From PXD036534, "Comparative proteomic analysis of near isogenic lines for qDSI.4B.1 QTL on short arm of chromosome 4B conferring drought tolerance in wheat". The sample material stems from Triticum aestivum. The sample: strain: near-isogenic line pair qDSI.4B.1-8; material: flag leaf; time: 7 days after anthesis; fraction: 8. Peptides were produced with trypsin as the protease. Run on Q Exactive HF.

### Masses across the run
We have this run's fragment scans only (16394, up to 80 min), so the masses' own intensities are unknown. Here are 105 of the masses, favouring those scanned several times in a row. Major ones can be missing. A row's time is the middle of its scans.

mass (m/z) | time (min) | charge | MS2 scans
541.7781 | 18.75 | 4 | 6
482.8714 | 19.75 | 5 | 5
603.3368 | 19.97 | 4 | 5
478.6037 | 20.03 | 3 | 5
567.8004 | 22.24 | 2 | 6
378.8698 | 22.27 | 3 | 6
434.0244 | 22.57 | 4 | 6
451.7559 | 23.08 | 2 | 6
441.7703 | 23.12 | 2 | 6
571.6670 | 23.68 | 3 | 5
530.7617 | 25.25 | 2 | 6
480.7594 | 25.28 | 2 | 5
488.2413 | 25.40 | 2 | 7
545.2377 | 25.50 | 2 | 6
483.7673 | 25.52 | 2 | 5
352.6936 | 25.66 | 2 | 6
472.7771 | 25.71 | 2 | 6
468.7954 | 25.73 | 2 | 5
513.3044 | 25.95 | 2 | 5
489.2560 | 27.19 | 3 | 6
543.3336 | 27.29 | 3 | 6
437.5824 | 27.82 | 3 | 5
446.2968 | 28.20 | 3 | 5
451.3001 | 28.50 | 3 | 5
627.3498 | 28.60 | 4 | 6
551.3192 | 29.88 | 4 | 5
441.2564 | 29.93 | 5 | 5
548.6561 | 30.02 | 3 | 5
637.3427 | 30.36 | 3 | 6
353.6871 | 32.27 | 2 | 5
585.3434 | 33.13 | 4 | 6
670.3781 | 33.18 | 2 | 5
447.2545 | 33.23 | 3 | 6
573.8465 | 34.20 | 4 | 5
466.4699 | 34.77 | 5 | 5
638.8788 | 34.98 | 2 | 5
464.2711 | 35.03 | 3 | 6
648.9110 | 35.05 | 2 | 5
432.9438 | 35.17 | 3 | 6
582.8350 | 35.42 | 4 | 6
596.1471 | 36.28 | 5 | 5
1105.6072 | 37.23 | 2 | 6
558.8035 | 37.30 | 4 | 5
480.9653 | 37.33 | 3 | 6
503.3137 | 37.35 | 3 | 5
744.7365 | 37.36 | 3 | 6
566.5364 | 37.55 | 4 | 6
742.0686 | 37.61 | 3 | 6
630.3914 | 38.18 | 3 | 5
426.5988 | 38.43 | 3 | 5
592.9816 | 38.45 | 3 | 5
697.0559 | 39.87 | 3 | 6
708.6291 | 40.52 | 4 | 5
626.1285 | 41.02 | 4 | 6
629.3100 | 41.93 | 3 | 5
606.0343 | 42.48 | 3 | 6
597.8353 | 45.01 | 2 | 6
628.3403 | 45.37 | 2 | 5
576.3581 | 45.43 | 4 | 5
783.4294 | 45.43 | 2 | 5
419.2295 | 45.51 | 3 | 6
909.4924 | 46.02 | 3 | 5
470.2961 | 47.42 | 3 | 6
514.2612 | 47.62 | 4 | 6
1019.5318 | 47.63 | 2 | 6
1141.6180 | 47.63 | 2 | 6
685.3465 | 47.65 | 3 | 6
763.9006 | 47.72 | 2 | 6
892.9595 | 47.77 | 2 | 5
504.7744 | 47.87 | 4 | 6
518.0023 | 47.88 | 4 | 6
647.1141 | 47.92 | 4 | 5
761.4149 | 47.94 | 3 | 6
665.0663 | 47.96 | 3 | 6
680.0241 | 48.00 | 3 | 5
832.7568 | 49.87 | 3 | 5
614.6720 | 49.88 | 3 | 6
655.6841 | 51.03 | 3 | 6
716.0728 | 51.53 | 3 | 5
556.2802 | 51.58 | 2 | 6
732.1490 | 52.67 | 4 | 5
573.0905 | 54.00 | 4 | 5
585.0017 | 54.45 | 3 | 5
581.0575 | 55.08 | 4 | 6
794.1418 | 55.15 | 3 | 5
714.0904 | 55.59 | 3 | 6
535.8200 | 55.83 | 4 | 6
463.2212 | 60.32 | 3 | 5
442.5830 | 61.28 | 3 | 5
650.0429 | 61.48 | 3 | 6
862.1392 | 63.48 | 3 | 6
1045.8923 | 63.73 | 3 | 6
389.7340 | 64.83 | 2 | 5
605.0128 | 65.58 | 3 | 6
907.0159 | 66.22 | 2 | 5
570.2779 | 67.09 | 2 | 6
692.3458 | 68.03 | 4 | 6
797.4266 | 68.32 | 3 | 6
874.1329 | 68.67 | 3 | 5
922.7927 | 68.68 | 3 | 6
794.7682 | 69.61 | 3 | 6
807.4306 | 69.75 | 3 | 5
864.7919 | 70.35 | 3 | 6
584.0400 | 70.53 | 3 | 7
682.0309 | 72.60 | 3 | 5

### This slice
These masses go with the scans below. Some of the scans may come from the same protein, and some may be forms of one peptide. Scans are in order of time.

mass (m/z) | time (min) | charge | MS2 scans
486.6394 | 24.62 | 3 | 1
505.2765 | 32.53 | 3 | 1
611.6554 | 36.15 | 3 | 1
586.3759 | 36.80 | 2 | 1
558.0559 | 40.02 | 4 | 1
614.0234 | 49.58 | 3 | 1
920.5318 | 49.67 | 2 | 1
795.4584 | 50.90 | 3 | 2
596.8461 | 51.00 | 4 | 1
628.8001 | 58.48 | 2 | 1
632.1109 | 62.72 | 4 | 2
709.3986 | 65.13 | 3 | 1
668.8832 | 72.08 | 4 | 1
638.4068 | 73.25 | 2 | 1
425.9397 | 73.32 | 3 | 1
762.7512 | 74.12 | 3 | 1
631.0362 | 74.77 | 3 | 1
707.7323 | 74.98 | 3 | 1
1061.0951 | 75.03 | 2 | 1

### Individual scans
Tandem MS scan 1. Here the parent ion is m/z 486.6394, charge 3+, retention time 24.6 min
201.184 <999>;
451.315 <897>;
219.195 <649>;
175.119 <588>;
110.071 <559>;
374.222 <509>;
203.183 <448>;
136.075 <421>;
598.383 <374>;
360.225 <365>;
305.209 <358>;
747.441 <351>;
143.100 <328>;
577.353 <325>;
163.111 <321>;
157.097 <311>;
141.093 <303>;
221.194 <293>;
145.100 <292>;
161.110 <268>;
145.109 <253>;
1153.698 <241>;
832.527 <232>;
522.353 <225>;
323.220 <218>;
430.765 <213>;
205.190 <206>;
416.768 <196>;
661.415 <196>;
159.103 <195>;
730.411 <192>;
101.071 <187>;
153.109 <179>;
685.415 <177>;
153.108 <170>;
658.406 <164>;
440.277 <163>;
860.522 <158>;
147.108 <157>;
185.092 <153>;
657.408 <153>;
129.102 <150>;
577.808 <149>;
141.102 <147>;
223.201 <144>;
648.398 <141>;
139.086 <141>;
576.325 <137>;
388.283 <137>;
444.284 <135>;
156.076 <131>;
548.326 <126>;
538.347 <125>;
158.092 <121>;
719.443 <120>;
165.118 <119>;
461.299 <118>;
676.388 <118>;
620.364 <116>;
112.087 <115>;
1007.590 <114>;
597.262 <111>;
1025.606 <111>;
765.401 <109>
Likeliest peptide: (+304.21)-RASQIFK(+304.21)
Certainty: good
Competing matches: none
From: DUF1995 domain-containing protein (CFC21_081833, A0A9R1I596)
Fragment ions:
  101.071 imm Q
  112.087 imm R-NH3
  305.209 whole tag
  374.222 b4++
  430.765 b5++
  451.315 y1+
  598.383 y2+
  719.443 a4+
  730.411 b4-NH3+
  747.441 b4+
  832.527 a5+
  860.522 b5+
  1007.590 b6+

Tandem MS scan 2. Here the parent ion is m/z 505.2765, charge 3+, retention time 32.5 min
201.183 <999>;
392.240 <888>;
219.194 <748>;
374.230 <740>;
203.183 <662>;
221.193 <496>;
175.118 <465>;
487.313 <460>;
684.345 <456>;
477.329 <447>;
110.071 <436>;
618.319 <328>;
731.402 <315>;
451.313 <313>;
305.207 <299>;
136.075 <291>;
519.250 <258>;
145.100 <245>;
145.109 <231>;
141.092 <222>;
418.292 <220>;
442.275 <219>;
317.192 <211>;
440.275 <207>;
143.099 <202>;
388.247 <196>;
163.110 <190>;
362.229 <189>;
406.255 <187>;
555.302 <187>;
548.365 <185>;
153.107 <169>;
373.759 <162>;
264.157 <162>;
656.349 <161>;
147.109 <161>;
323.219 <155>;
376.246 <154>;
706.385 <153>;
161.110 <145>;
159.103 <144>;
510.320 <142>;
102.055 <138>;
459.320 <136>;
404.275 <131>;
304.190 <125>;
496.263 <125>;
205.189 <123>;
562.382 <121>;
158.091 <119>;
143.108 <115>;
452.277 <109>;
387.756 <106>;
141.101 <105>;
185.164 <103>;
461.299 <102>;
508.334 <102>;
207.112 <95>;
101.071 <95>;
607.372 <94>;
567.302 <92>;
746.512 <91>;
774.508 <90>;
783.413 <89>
Likeliest peptide: (+304.21)-SYEVLVSDAAR
Certainty: firm
Competing matches: none
From: DUF1995 domain-containing protein (CFC21_081833, A0A9R1I596)
Fragment ions:
  102.055 imm E
  136.075 imm Y
  158.091 y1-NH3+
  159.103 y3++
  175.118 y1+
  317.192 y3+
  392.240 b1+
  519.250 y5+
  555.302 b2+
  618.319 y6+
  656.349 a3+
  684.345 b3+
  731.402 y7+
  783.413 b4+

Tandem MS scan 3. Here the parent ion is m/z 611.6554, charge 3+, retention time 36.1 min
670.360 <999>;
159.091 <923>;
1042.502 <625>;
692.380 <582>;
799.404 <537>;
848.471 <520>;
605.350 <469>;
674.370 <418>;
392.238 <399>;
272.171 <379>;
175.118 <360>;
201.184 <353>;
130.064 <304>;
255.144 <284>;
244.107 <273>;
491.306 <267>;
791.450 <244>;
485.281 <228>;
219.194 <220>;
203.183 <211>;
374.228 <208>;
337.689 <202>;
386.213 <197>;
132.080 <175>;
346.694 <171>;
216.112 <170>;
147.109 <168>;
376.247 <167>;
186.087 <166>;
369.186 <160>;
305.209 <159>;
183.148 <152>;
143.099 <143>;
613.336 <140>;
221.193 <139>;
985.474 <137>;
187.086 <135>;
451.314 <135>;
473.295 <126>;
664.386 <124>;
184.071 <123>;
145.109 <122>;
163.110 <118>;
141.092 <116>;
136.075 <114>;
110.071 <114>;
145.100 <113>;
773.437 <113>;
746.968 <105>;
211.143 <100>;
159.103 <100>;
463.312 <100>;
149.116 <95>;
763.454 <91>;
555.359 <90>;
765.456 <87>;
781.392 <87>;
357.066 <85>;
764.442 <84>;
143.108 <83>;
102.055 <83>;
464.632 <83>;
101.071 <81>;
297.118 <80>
Likeliest peptide: (+304.21)-SVNSVGWEGQVNPR
Certainty: firm
Competing matches: none
From: acetyl-CoA C-acyltransferase (CFC21_094613, A0A9R1MWS8)
Fragment ions:
  101.071 imm Q
  102.055 imm E
  159.091 imm W
  175.118 y1+
  186.087 internal GQ
  216.112 internal GW-CO
  244.107 internal GW
  255.144 y2-NH3+
  272.171 y2+
  305.209 whole tag
  369.186 y3-NH3+
  386.213 y3+
  392.238 b1+
  463.312 a2+
  473.295 b2-H2O+
  485.281 y4+
  491.306 b2+
  605.350 b3+
  613.336 y5+
  664.386 a4+
  670.360 y6+
  674.370 b4-H2O+
  692.380 b4+
  763.454 a5+
  773.437 b5-H2O+
  781.392 y7-H2O+
  791.450 b5+
  799.404 y7+
  848.471 b6+
  985.474 y8+
  1042.502 y9+

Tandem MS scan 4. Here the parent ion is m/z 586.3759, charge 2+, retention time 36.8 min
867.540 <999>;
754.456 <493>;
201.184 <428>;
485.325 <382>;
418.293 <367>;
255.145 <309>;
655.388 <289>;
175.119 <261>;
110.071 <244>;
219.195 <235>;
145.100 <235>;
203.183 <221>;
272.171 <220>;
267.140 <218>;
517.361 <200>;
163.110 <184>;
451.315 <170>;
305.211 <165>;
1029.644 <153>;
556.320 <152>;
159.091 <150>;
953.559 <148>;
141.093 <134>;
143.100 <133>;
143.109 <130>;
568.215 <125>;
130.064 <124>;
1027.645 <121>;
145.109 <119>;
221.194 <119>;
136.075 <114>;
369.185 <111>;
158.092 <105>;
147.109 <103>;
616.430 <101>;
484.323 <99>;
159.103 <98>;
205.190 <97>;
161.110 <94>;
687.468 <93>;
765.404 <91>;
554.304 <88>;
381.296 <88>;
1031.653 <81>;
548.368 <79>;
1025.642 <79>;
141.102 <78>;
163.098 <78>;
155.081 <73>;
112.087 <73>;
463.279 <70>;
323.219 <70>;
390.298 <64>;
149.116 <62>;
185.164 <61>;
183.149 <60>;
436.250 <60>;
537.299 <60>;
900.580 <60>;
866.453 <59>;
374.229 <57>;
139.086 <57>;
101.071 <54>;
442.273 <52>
Likeliest peptide: (+304.21)-LVVAVNPR
Certainty: firm
Competing matches: none
From: EF-hand domain-containing protein (CFC21_058120, A0A9R1KD45)
Fragment ions:
  112.087 imm R-NH3
  158.092 y1-NH3+
  175.119 y1+
  255.145 y2-NH3+
  272.171 y2+
  305.211 whole tag
  369.185 y3-NH3+
  390.298 a1+
  418.293 b1+
  517.361 b2+
  556.320 y5+
  616.430 b3+
  655.388 y6+
  687.468 b4+
  754.456 y7+
  900.580 b6+

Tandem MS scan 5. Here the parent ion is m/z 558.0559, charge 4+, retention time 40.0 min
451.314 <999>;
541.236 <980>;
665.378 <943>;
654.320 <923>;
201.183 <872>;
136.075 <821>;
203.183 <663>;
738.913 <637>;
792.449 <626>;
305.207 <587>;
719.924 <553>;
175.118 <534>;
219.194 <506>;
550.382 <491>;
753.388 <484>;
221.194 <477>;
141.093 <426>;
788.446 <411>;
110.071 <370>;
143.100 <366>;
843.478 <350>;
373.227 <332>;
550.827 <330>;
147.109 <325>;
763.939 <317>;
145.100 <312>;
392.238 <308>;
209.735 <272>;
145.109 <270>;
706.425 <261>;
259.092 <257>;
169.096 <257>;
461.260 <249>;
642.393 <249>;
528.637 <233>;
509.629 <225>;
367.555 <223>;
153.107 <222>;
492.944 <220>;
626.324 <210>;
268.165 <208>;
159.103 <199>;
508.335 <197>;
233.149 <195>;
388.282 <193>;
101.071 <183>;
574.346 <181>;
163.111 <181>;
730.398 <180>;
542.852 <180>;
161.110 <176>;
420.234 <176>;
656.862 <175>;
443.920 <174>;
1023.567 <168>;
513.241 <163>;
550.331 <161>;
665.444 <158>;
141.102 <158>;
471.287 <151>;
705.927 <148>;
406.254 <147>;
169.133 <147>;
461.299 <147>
Likeliest peptide: (+304.21)-SC(+45.99)IVFPDQPEK(+304.21)RR
Certainty: firm
Competing matches: none
From: DUF1995 domain-containing protein (CFC21_081833, A0A9R1I596)
Fragment ions:
  101.071 imm Q
  175.118 y1+
  373.227 y6+++
  392.238 b1+
  443.920 y8+++
  492.944 y9+++
  513.241 a2+
  541.236 b2+
  550.331 y6-H2O++
  550.827 y6-NH3++
  626.324 a3+
  654.320 b3+
  656.862 y8-NH3++
  665.378 y8++
  730.398 y9-NH3++
  738.913 y9++
  753.388 b4+
  788.446 y10++

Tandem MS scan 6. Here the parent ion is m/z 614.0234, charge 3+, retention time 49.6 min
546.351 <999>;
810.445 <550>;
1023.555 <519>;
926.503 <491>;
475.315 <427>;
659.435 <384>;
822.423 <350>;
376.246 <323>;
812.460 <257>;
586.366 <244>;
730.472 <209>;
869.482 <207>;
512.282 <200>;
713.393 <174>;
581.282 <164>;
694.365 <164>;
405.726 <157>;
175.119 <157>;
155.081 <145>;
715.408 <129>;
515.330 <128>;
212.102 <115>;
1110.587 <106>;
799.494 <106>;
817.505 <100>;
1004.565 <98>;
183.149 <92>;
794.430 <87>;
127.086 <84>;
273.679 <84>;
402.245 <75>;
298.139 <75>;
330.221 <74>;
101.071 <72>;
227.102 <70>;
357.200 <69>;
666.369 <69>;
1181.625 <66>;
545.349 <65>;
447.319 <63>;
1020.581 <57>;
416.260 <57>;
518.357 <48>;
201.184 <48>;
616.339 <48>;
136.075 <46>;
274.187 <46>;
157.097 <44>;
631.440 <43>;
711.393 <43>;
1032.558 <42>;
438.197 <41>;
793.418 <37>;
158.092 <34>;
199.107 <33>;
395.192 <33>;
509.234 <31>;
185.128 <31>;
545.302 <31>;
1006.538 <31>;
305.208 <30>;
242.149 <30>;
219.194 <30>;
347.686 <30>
Likeliest peptide: (+304.21)-AVAIASPGGPEALQVR
Certainty: firm
Competing matches: none
From: Enoyl reductase (ER) domain-containing protein (LOC123146022, A0A3B6QKC9)
Fragment ions:
  101.071 imm Q
  127.086 internal PG-CO
  155.081 internal PG
  158.092 y1-NH3+
  175.119 y1+
  185.128 internal AI
  199.107 internal PE-CO
  212.102 internal PGG
  227.102 internal PE
  242.149 internal LQ
  274.187 y2+
  298.139 internal PEA
  376.246 b1+
  402.245 y3+
  438.197 internal PGGPE
  447.319 a2+
  475.315 b2+
  509.234 internal PGGPEA
  512.282 y10++
  515.330 y4+
  518.357 a3+
  546.351 b3+
  586.366 y5+
  631.440 a4+
  659.435 b4+
  715.408 y6+
  730.472 b5+
  799.494 b6-H2O+
  812.460 y7+
  817.505 b6+
  869.482 y8+
  926.503 y9+
  1023.555 y10+
  1110.587 y11+
  1181.625 y12+

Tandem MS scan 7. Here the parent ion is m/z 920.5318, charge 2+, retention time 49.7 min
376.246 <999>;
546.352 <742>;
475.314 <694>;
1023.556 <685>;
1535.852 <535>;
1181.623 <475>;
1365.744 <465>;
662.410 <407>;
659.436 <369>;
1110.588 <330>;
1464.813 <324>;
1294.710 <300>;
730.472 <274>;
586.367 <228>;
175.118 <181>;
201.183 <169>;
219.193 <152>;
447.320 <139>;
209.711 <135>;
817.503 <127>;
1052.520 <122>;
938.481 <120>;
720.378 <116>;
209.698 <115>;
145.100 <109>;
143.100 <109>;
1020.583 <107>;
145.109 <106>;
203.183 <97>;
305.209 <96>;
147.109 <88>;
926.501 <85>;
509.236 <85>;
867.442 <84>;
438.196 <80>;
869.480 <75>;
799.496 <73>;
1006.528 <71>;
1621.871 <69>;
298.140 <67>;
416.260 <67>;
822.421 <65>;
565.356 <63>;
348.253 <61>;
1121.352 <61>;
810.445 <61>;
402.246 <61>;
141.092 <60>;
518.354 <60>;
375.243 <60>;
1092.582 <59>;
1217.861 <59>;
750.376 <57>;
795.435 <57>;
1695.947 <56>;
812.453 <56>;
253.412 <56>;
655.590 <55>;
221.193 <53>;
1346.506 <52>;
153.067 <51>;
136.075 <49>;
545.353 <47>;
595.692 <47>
Same neutral mass as scan 6, at another charge and at about the same time. Shared peaks include that scan's y3+, y5+, y7+, y8+, y9+, y10+, y11+ and y12+.
Likeliest peptide: (+304.21)-AVAIASPGGPEALQVR
Certainty: firm
Competing matches: none
From: Enoyl reductase (ER) domain-containing protein (LOC123146022, A0A3B6QKC9)
Fragment ions:
  175.118 y1+
  298.140 internal PEA
  305.209 whole tag
  348.253 a1+
  376.246 b1+
  402.246 y3+
  438.196 internal PGGPE
  447.320 a2+
  475.314 b2+
  509.236 internal PGGPEA
  518.354 a3+
  546.352 b3+
  586.367 y5+
  659.436 b4+
  730.472 b5+
  795.435 y7-NH3+
  799.496 b6-H2O+
  812.453 y7+
  817.503 b6+
  869.480 y8+
  926.501 y9+
  1006.528 y10-NH3+
  1023.556 y10+
  1092.582 y11-H2O+
  1110.588 y11+
  1181.623 y12+
  1294.710 y13+
  1365.744 y14+
  1464.813 y15+

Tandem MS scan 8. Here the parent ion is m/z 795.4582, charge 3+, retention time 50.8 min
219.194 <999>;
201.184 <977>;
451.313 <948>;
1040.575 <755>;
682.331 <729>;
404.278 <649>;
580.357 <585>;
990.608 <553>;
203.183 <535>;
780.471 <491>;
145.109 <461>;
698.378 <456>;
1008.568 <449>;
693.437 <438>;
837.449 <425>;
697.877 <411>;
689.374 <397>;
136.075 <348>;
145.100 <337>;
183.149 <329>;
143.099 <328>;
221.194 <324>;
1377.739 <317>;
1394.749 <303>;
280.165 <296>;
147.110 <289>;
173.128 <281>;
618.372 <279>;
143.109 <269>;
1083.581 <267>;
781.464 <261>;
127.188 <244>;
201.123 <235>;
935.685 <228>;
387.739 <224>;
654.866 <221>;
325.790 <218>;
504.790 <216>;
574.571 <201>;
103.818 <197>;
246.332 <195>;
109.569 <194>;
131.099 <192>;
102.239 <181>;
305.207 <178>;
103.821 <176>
Likeliest peptide: (+304.21)-VVDRYAPTTSPLSIEK(+304.21)
Certainty: firm
Competing matches: none
From: Glutathione peroxidase (CFC21_088681, A0A9R1LBY0)
Fragment ions:
  136.075 imm Y
  387.739 b4++
  404.278 b1+
  451.313 y1+
  504.790 b6++
  580.357 y2+
  618.372 b3+
  693.437 y3+
  697.877 b10++
  698.378 b10++ isotope
  780.471 y4+
  837.449 b13-H2O++
  990.608 y6+
  1008.568 b6+
  1394.749 b10+

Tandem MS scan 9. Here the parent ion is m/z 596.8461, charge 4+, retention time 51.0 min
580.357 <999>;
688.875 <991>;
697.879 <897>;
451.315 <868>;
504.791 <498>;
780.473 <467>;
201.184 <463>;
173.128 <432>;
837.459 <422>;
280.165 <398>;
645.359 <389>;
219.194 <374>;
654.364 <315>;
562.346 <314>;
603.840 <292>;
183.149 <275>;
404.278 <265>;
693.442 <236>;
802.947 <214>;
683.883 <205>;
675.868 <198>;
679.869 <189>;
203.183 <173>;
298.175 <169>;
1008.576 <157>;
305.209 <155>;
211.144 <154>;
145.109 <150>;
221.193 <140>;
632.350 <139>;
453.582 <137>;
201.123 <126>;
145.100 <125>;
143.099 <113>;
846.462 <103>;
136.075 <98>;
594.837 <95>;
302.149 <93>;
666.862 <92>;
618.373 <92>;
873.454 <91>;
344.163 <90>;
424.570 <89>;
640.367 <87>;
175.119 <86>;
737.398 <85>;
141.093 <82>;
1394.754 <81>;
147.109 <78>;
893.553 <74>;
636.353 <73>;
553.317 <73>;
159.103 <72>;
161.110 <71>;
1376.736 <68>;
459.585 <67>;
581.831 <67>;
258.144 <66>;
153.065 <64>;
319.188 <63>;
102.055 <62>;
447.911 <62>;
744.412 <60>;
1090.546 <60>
The same neutral mass as scan 8, in a different charge state and at about the same time. The peaks in common include that scan's b6+, b6++, b10+, b10++, y1+, y2+, y3+ and y4+.
Likeliest peptide: (+304.21)-VVDRYAPTTSPLSIEK(+304.21)
Certainty: firm
Competing matches: none
From: Glutathione peroxidase (CFC21_088681, A0A9R1LBY0)
Fragment ions:
  102.055 imm E
  136.075 imm Y
  173.128 internal LS-CO
  183.149 internal PL-CO
  201.123 internal LS
  211.144 internal PL
  280.165 internal SPL-H2O
  298.175 internal SPL
  305.209 whole tag
  404.278 b1+
  451.315 y1+
  504.791 b6++
  553.317 b7++
  562.346 y2-H2O+
  580.357 y2+
  594.837 b8-H2O++
  603.840 b8++
  618.373 b3+
  640.367 y9++
  645.359 b9-H2O++
  654.364 b9++
  688.875 b10-H2O++
  693.442 y3+
  697.879 b10++
  737.398 b11-H2O++
  780.473 y4+
  802.947 b12++
  837.459 b13-H2O++
  846.462 b13++
  893.553 y5+
  1008.576 b6+
  1376.736 b10-H2O+
  1394.754 b10+

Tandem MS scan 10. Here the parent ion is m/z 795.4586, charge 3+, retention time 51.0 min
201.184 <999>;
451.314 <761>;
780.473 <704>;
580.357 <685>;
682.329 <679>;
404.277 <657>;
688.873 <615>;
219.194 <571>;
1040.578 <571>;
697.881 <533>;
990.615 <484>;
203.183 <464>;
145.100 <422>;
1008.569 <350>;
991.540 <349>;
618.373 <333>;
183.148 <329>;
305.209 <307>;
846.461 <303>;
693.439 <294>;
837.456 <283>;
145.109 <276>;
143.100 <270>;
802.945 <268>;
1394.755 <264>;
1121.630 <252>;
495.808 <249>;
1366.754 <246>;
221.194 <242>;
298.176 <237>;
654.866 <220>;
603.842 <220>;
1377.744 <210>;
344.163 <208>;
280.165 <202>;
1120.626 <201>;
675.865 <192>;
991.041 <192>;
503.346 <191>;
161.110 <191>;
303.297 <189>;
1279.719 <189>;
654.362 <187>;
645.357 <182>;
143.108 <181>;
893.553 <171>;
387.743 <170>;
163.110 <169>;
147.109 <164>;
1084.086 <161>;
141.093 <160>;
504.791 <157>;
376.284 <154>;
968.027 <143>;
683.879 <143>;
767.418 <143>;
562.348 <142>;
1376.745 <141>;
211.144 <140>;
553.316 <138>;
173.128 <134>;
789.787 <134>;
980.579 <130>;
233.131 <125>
The same precursor as scan 8 and at about the same time. The peaks in common include scan 8's b6++, b10+, b10++, y1+, y2+, y3+, y4+ and y6+.
Likeliest peptide: (+304.21)-VVDRYAPTTSPLSIEK(+304.21)
Certainty: firm
Competing matches: none
From: Glutathione peroxidase (CFC21_088681, A0A9R1LBY0)
Fragment ions:
  183.148 internal PL-CO
  211.144 internal PL
  280.165 internal SPL-H2O
  298.176 internal SPL
  305.209 whole tag
  376.284 a1+
  387.743 b4++
  404.277 b1+
  451.314 y1+
  495.808 y6++
  503.346 b2+
  504.791 b6++
  553.316 b7++
  562.348 y2-H2O+
  580.357 y2+
  603.842 b8++
  618.373 b3+
  645.357 b9-H2O++
  654.362 b9++
  654.866 b9++ isotope
  688.873 b10-H2O++
  693.439 y3+
  697.881 b10++
  780.473 y4+
  789.787 precursor-NH3+++
  802.945 b12++
  837.456 b13-H2O++
  846.461 b13++
  893.553 y5+
  980.579 a6+
  990.615 y6+
  991.041 y15++
  991.540 b6-NH3+
  1008.569 b6+
  1279.719 y9+
  1366.754 a10+
  1376.745 b10-H2O+
  1377.744 b10-H2O+ isotope
  1394.755 b10+

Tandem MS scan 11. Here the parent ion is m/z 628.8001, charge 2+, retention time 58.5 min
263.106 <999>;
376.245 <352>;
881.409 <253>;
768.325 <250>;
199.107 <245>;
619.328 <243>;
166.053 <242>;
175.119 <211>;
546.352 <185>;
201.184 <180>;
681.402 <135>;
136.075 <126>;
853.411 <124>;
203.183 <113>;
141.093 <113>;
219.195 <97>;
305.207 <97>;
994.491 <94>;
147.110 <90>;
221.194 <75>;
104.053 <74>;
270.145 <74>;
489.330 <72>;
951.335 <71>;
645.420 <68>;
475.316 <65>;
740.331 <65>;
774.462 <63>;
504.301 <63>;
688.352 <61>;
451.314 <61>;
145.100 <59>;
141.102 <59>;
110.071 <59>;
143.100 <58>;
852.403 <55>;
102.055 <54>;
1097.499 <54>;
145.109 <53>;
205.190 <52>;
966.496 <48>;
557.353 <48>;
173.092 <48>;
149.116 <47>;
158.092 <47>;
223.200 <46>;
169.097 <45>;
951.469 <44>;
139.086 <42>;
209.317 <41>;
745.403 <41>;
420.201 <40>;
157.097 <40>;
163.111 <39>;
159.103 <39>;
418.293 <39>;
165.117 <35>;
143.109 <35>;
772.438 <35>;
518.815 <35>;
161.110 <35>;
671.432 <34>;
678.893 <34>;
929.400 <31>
Likeliest peptide: (+304.21)-AQDC(+45.99)LLPM(+15.99)
Certainty: firm
Competing matches: none
From: acetyl-CoA C-acyltransferase (CFC21_094613, A0A9R1MWS8)
Fragment ions:
  102.055 y1-CH4SO+
  104.053 imm M
  166.053 y1+
  199.107 y2-CH4SO+
  263.106 y2+
  376.245 b1+
  504.301 b2+
  619.328 b3+
  740.331 a4+
  768.325 b4+
  853.411 a5+
  881.409 b5+
  966.496 a6+
  994.491 b6+

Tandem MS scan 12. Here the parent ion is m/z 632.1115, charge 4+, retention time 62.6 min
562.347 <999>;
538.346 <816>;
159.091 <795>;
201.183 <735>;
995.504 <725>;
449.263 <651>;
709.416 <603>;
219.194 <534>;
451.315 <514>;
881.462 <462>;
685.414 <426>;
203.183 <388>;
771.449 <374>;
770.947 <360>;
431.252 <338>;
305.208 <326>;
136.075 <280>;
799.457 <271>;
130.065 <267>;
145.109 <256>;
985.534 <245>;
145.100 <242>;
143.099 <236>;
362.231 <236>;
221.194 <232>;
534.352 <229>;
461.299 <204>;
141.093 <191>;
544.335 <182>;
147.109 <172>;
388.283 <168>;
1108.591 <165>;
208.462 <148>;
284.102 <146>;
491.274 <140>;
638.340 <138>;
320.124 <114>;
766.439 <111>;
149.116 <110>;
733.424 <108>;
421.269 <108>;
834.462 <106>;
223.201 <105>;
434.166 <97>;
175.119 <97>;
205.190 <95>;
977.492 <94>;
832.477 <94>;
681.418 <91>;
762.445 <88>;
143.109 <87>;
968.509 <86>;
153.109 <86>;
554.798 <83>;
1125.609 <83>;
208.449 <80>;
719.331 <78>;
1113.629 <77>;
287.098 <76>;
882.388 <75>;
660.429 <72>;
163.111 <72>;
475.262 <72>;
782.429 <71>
Likeliest peptide: (+304.21)-GSLFGDNIK(+304.21)WNFSK(+304.21)
Certainty: firm
Competing matches: none
From: Glutathione peroxidase (CFC21_088681, A0A9R1LBY0)
Fragment ions:
  159.091 imm W
  287.098 internal GDN
  305.208 whole tag
  320.124 internal FGD
  362.231 b1+
  421.269 a2+
  431.252 b2-H2O+
  434.166 internal FGDN
  449.263 b2+
  451.315 y1+
  534.352 a3+
  538.346 y2+
  544.335 b3-H2O+
  562.347 b3+
  660.429 internal NIK(+304.21)
  681.418 a4+
  685.414 y3+
  709.416 b4+
  733.424 internal K(+304.21)WN
  766.439 b5+
  770.947 b9++
  771.449 b9++ isotope
  782.429 y4-NH3+
  799.457 y4+
  881.462 b6+
  968.509 y5-NH3+
  977.492 b7-H2O+
  985.534 y5+
  995.504 b7+
  1108.591 b8+

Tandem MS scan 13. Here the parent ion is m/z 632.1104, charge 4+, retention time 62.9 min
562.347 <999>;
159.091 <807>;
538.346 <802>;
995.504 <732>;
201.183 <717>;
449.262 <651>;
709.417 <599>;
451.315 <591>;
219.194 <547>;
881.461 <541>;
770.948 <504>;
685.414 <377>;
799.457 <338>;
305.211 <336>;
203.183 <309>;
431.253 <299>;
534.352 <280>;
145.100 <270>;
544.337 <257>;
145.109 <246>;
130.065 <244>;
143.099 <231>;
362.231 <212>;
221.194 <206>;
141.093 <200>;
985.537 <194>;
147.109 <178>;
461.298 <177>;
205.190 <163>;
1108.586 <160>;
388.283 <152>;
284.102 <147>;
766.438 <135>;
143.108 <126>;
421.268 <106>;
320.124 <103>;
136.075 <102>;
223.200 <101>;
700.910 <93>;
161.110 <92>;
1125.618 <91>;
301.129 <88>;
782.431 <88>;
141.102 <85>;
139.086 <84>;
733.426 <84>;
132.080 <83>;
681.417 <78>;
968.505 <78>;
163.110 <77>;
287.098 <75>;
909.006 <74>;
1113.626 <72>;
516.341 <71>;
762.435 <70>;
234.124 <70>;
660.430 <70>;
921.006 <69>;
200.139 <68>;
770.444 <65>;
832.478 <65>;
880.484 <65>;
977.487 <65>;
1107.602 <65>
The same precursor as scan 12 and at about the same time. Recurring here: that scan's b7+, b8+, b9++, y1+, y2+, y3+, y4+ and y5+.
Likeliest peptide: (+304.21)-GSLFGDNIK(+304.21)WNFSK(+304.21)
Certainty: firm
Competing matches: none
From: Glutathione peroxidase (CFC21_088681, A0A9R1LBY0)
Fragment ions:
  159.091 imm W
  287.098 internal GDN
  301.129 internal WN
  305.211 whole tag
  320.124 internal FGD
  362.231 b1+
  421.268 a2+
  431.253 b2-H2O+
  449.262 b2+
  451.315 y1+
  534.352 a3+
  538.346 y2+
  544.337 b3-H2O+
  562.347 b3+
  660.430 internal NIK(+304.21)
  681.417 a4+
  685.414 y3+
  700.910 y6-NH3++
  709.417 b4+
  733.426 internal K(+304.21)WN
  762.435 b9-NH3++
  766.438 b5+
  770.948 b9++
  782.431 y4-NH3+
  799.457 y4+
  881.461 b6+
  909.006 y10++
  921.006 b11++
  968.505 y5-NH3+
  977.487 b7-H2O+
  985.537 y5+
  995.504 b7+
  1108.586 b8+

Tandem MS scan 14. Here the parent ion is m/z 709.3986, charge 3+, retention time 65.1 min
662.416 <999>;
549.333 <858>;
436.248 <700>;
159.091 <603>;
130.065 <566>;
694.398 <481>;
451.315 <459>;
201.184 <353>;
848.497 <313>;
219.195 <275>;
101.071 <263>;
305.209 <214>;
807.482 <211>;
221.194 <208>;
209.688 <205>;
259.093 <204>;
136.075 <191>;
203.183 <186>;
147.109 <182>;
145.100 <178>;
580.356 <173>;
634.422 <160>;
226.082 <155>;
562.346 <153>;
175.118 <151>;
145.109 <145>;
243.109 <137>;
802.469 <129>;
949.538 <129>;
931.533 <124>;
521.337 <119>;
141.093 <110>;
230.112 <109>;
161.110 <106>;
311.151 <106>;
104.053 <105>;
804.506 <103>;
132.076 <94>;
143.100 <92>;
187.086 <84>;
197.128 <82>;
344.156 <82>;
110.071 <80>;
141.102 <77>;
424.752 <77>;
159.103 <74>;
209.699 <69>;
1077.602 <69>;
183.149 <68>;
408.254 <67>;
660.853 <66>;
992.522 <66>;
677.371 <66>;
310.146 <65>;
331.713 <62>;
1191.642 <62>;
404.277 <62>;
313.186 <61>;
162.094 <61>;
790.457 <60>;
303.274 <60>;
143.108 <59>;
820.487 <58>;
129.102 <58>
Likeliest peptide: (+304.21)-MLIWTQNQLNEK(+304.21)
Certainty: firm
Competing matches: none
From: CTLH domain-containing protein (LOC123092853, A0A3B6IRL4)
Fragment ions:
  101.071 imm Q
  104.053 imm M
  159.091 imm W
  230.112 internal TQ
  243.109 internal QN
  305.209 whole tag
  344.156 internal TQN
  408.254 a1+
  436.248 b1+
  451.315 y1+
  521.337 a2+
  549.333 b2+
  562.346 y2-H2O+
  580.356 y2+
  634.422 a3+
  662.416 b3+
  677.371 y3-NH3+
  694.398 y3+
  790.457 y4-NH3+
  807.482 y4+
  848.497 b4+
  931.533 b5-H2O+
  949.538 b5+
  1077.602 b6+
  1191.642 b7+

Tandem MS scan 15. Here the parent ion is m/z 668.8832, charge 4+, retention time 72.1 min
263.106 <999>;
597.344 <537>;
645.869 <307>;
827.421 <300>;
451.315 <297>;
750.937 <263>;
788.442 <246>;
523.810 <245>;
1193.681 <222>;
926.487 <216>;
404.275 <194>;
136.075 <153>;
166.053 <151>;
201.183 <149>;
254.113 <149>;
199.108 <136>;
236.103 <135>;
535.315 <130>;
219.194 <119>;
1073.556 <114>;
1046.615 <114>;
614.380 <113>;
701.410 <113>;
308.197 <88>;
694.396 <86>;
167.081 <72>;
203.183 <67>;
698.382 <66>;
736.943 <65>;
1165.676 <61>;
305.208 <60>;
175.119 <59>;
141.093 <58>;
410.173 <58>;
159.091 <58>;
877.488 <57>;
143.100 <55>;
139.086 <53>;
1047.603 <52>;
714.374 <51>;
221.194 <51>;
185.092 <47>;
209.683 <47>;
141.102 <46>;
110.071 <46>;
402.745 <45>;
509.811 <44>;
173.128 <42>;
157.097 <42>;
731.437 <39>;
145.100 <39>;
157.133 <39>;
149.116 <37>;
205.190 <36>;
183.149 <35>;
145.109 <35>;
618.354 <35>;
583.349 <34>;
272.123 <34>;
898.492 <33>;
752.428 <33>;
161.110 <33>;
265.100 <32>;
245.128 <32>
Likeliest peptide: (+304.21)-TRLEIEFPPLPSSISSYK(+304.21)
Certainty: firm
Competing matches: none
From: DUF1995 domain-containing protein (CFC21_081833, A0A9R1I596)
Fragment ions:
  136.075 imm Y
  254.113 internal PSS-H2O
  272.123 internal PSS
  308.197 internal PPL
  402.745 b4++
  451.315 y1+
  523.810 b6++
  597.344 b7++
  614.380 y2+
  645.869 b8++
  694.396 b9++
  701.410 y3+
  750.937 b10++
  788.442 y4+
  877.488 b13-H2O++
  1046.615 b6+
  1193.681 b7+

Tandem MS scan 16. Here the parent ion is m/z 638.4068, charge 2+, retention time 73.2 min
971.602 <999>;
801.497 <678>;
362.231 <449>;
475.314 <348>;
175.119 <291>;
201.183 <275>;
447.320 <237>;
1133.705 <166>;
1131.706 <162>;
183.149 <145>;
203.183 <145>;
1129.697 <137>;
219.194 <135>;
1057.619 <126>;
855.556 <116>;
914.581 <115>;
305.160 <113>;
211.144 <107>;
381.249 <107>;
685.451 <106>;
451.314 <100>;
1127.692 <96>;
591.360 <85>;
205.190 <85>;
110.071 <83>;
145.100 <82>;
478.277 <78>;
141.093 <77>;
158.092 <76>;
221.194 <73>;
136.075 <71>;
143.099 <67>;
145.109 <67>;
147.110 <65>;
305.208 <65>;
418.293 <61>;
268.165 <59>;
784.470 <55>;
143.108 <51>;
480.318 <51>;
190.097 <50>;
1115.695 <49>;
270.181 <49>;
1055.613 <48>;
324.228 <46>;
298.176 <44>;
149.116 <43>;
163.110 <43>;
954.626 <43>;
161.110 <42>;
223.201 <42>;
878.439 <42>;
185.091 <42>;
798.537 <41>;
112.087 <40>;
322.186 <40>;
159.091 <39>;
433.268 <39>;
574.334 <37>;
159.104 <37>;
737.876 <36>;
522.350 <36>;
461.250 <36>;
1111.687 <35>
Likeliest peptide: (+304.21)-GLPILGVFR
Certainty: firm
Competing matches: none
From: acetyl-CoA C-acyltransferase (CFC21_094613, A0A9R1MWS8)
Fragment ions:
  112.087 imm R-NH3
  158.092 y1-NH3+
  175.119 y1+
  270.181 internal LGV
  305.160 y2-NH3+
  322.186 y2+
  324.228 internal LPI
  362.231 b1+
  381.249 internal PILG
  447.320 a2+
  461.250 y4-NH3+
  475.314 b2+
  478.277 y4+
  480.318 internal PILGV
  574.334 y5-NH3+
  591.360 y5+
  685.451 b4+
  784.470 y7-NH3+
  798.537 b5+
  801.497 y7+
  855.556 b6+
  914.581 y8+
  954.626 b7+

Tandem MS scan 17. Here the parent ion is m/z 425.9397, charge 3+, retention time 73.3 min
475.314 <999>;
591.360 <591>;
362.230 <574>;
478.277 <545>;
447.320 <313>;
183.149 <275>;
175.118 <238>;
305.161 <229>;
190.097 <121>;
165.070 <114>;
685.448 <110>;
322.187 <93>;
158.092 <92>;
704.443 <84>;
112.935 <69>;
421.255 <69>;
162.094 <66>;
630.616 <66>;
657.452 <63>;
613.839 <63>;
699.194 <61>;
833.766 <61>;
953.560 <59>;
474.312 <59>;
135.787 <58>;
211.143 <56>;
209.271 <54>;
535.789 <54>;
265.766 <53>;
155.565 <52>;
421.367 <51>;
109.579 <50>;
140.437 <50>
Same neutral mass as scan 16, at another charge and at about the same time. Recurring here: that scan's b1+, b2+, b4+, y1+, y2+, y4+ and y5+.
Likeliest peptide: (+304.21)-GLPILGVFR
Certainty: firm
Competing matches: none
From: acetyl-CoA C-acyltransferase (CFC21_094613, A0A9R1MWS8)
Fragment ions:
  158.092 y1-NH3+
  175.118 y1+
  183.149 internal LP-CO
  211.143 internal LP
  305.161 y2-NH3+
  322.187 y2+
  362.230 b1+
  421.255 y3+
  447.320 a2+
  475.314 b2+
  478.277 y4+
  591.360 y5+
  685.448 b4+
  704.443 y6+

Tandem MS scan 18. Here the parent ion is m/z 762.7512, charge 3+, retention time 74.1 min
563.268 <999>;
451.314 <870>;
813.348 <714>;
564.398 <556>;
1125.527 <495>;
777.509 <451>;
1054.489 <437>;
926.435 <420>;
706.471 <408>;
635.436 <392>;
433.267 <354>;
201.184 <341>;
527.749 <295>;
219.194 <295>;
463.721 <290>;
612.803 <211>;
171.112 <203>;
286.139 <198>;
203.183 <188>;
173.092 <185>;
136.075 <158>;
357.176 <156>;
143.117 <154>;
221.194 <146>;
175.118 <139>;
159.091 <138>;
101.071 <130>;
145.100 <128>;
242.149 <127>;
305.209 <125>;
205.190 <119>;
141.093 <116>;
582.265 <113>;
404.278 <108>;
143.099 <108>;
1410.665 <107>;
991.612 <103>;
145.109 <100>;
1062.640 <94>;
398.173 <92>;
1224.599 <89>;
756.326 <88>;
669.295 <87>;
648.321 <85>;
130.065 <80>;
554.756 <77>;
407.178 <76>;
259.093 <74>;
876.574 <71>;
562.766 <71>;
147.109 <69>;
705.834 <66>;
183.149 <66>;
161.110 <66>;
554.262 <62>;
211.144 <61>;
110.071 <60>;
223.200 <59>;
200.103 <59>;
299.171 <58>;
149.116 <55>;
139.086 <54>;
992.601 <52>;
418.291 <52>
Likeliest peptide: (+304.21)-QC(+45.99)SSGLQAVADVAAAIK(+304.21)
Certainty: firm
Competing matches: none
From: acetyl-CoA C-acyltransferase (CFC21_094613, A0A9R1MWS8)
Fragment ions:
  101.071 imm Q
  143.117 internal GL-CO
  171.112 internal GL
  200.103 internal QA
  242.149 internal LQ
  286.139 internal VAD
  299.171 internal GLQ
  305.209 whole tag
  357.176 internal AVAD
  433.267 b1+
  451.314 y1+
  564.398 y2+
  582.265 b2+
  635.436 y3+
  669.295 b3+
  706.471 y4+
  756.326 b4+
  777.509 y5+
  813.348 b5+
  876.574 y6+
  926.435 b6+
  991.612 y7+
  1054.489 b7+
  1062.640 y8+
  1125.527 b8+
  1224.599 b9+
  1410.665 b11+

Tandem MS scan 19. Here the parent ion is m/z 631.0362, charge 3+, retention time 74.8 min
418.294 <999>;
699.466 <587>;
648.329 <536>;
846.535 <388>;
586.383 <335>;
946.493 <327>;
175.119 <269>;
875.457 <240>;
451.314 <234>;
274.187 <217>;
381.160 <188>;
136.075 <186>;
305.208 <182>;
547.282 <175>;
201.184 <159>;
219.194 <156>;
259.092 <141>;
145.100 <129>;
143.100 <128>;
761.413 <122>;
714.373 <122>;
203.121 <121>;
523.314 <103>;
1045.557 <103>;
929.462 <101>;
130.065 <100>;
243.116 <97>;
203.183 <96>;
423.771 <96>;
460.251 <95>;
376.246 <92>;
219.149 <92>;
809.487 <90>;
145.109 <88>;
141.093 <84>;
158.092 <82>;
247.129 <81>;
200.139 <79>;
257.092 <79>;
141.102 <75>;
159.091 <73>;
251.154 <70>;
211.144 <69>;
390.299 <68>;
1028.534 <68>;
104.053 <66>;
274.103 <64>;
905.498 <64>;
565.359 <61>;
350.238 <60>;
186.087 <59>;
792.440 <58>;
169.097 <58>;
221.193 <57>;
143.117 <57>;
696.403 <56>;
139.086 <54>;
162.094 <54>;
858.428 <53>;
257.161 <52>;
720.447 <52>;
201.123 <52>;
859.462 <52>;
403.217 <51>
Likeliest peptide: (+304.21)-IPALFVANITSGEVR
Certainty: firm
Competing matches: none
From: acylaminoacyl-peptidase (LOC123061550, A0A3B5Y3S2)
Fragment ions:
  141.102 internal PA-CO
  158.092 y1-NH3+
  169.097 internal PA
  175.119 y1+
  186.087 internal AN
  257.161 y2-NH3+
  274.103 internal SGE
  274.187 y2+
  390.299 a1+
  418.294 b1+
  460.251 y4+
  547.282 y5+
  586.383 b3+
  648.329 y6+
  699.466 b4+
  761.413 y7+
  846.535 b5+
  858.428 y8-NH3+
  875.457 y8+
  929.462 y9-NH3+
  946.493 y9+
  1028.534 y10-NH3+
  1045.557 y10+

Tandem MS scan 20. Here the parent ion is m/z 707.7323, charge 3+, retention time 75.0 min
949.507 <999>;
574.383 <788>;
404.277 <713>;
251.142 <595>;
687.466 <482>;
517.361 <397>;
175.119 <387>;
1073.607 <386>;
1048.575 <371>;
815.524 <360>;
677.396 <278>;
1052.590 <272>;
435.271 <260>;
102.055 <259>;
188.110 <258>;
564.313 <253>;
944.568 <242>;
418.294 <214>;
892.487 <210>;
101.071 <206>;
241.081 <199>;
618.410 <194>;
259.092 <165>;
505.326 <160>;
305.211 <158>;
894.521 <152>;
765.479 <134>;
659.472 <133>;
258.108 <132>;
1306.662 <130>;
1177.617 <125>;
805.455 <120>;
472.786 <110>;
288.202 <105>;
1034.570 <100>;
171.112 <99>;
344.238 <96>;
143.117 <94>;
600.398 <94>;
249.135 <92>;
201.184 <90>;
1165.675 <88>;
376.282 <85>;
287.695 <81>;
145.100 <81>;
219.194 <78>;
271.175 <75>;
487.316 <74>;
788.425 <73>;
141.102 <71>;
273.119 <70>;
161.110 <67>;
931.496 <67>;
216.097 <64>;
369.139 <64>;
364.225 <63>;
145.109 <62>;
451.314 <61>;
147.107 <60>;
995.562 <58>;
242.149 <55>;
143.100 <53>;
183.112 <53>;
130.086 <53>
Likeliest peptide: (+304.21)-VLGLQEEVGSQLEFLR
Certainty: firm
Competing matches: none
From: DUF1995 domain-containing protein (CFC21_081833, A0A9R1I596)
Fragment ions:
  101.071 imm Q
  102.055 imm E
  143.117 internal LG-CO
  171.112 internal LG
  175.119 y1+
  216.097 internal SQ
  241.081 internal EE-H2O
  242.149 internal LQ
  258.108 internal QE
  259.092 internal EE
  271.175 y2-NH3+
  273.119 internal GSQ
  288.202 y2+
  305.211 whole tag
  376.282 a1+
  404.277 b1+
  435.271 y3+
  517.361 b2+
  564.313 y4+
  574.383 b3+
  659.472 a4+
  677.396 y5+
  687.466 b4+
  788.425 y6-NH3+
  805.455 y6+
  815.524 b5+
  892.487 y7+
  931.496 y8-H2O+
  944.568 b6+
  949.507 y8+
  1048.575 y9+
  1073.607 b7+
  1177.617 y10+
  1306.662 y11+

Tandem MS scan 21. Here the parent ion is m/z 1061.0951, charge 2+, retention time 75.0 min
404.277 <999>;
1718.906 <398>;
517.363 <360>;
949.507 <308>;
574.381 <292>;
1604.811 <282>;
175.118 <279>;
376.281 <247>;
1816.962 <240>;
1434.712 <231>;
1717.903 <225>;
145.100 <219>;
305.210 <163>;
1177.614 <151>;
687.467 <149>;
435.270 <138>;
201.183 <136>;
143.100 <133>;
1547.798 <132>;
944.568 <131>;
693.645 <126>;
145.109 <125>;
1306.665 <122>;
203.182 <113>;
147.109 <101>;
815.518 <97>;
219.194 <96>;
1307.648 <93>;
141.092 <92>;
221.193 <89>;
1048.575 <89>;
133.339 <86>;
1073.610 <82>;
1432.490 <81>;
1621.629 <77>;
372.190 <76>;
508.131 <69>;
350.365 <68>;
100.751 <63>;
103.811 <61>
Same neutral mass as scan 20, in a different charge state and at about the same time. The peaks in common include that scan's b6+, b7+, y1+, y3+, y8+, y9+, y10+ and y11+.
Likeliest peptide: (+304.21)-VLGLQEEVGSQLEFLR
Certainty: firm
Competing matches: none
From: DUF1995 domain-containing protein (CFC21_081833, A0A9R1I596)
Fragment ions:
  175.118 y1+
  305.210 whole tag
  376.281 a1+
  404.277 b1+
  435.270 y3+
  517.363 b2+
  574.381 b3+
  687.467 b4+
  815.518 b5+
  944.568 b6+
  949.507 y8+
  1048.575 y9+
  1073.610 b7+
  1177.614 y10+
  1306.665 y11+
  1434.712 y12+
  1547.798 y13+
  1604.811 y14+
  1717.903 y15+
  1718.906 y15+ isotope
  1816.962 b14-NH3+

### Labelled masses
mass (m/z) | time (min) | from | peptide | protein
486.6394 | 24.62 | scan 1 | (+304.21)-RASQIFK(+304.21) | DUF1995 domain-containing protein (A0A9R1I596)
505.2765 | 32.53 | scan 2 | (+304.21)-SYEVLVSDAAR | DUF1995 domain-containing protein (A0A9R1I596)
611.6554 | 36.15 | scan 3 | (+304.21)-SVNSVGWEGQVNPR | acetyl-CoA C-acyltransferase (A0A9R1MWS8)
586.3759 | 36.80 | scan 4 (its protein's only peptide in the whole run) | (+304.21)-LVVAVNPR | EF-hand domain-containing protein (A0A9R1KD45) (rests on one peptide)
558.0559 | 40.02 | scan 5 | (+304.21)-SC(+45.99)IVFPDQPEK(+304.21)RR | DUF1995 domain-containing protein (A0A9R1I596)
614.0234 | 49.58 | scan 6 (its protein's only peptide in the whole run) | (+304.21)-AVAIASPGGPEALQVR | Enoyl reductase (ER) domain-containing protein (A0A3B6QKC9) (rests on one peptide)
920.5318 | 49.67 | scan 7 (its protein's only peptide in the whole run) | (+304.21)-AVAIASPGGPEALQVR | Enoyl reductase (ER) domain-containing protein (A0A3B6QKC9) (rests on one peptide)
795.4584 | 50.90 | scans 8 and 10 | (+304.21)-VVDRYAPTTSPLSIEK(+304.21) | Glutathione peroxidase (A0A9R1LBY0)
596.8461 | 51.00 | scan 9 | (+304.21)-VVDRYAPTTSPLSIEK(+304.21) | Glutathione peroxidase (A0A9R1LBY0)
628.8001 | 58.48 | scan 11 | (+304.21)-AQDC(+45.99)LLPM(+15.99) | acetyl-CoA C-acyltransferase (A0A9R1MWS8)
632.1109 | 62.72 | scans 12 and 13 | (+304.21)-GSLFGDNIK(+304.21)WNFSK(+304.21) | Glutathione peroxidase (A0A9R1LBY0)
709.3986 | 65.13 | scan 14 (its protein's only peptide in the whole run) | (+304.21)-MLIWTQNQLNEK(+304.21) | CTLH domain-containing protein (A0A3B6IRL4) (rests on one peptide)
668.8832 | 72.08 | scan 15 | (+304.21)-TRLEIEFPPLPSSISSYK(+304.21) | DUF1995 domain-containing protein (A0A9R1I596)
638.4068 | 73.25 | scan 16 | (+304.21)-GLPILGVFR | acetyl-CoA C-acyltransferase (A0A9R1MWS8)
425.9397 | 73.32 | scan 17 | (+304.21)-GLPILGVFR | acetyl-CoA C-acyltransferase (A0A9R1MWS8)
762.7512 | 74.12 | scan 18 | (+304.21)-QC(+45.99)SSGLQAVADVAAAIK(+304.21) | acetyl-CoA C-acyltransferase (A0A9R1MWS8)
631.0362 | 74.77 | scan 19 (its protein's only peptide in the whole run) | (+304.21)-IPALFVANITSGEVR | acylaminoacyl-peptidase (A0A3B5Y3S2) (rests on one peptide)
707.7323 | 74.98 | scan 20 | (+304.21)-VLGLQEEVGSQLEFLR | DUF1995 domain-containing protein (A0A9R1I596)
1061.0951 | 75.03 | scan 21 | (+304.21)-VLGLQEEVGSQLEFLR | DUF1995 domain-containing protein (A0A9R1I596)

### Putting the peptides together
- Scans 1, 2, 5, 15, 20 and 21: 5 peptides of DUF1995 domain-containing protein (CFC21_081833, A0A9R1I596). These scans cover residues 67-77, 88-105, 134-152 and 333-348 of its 371 residues.
- Scans 3, 11, 16, 17 and 18: 4 peptides of acetyl-CoA C-acyltransferase (CFC21_094613, A0A9R1MWS8). These scans cover residues 139-155, 171-184, 191-198 and 315-323 of its 465 residues.
- Scans 8, 9, 10, 12 and 13: 2 peptides of Glutathione peroxidase (CFC21_088681, A0A9R1LBY0). These scans cover residues 123-136 and 145-160 of its 169 residues.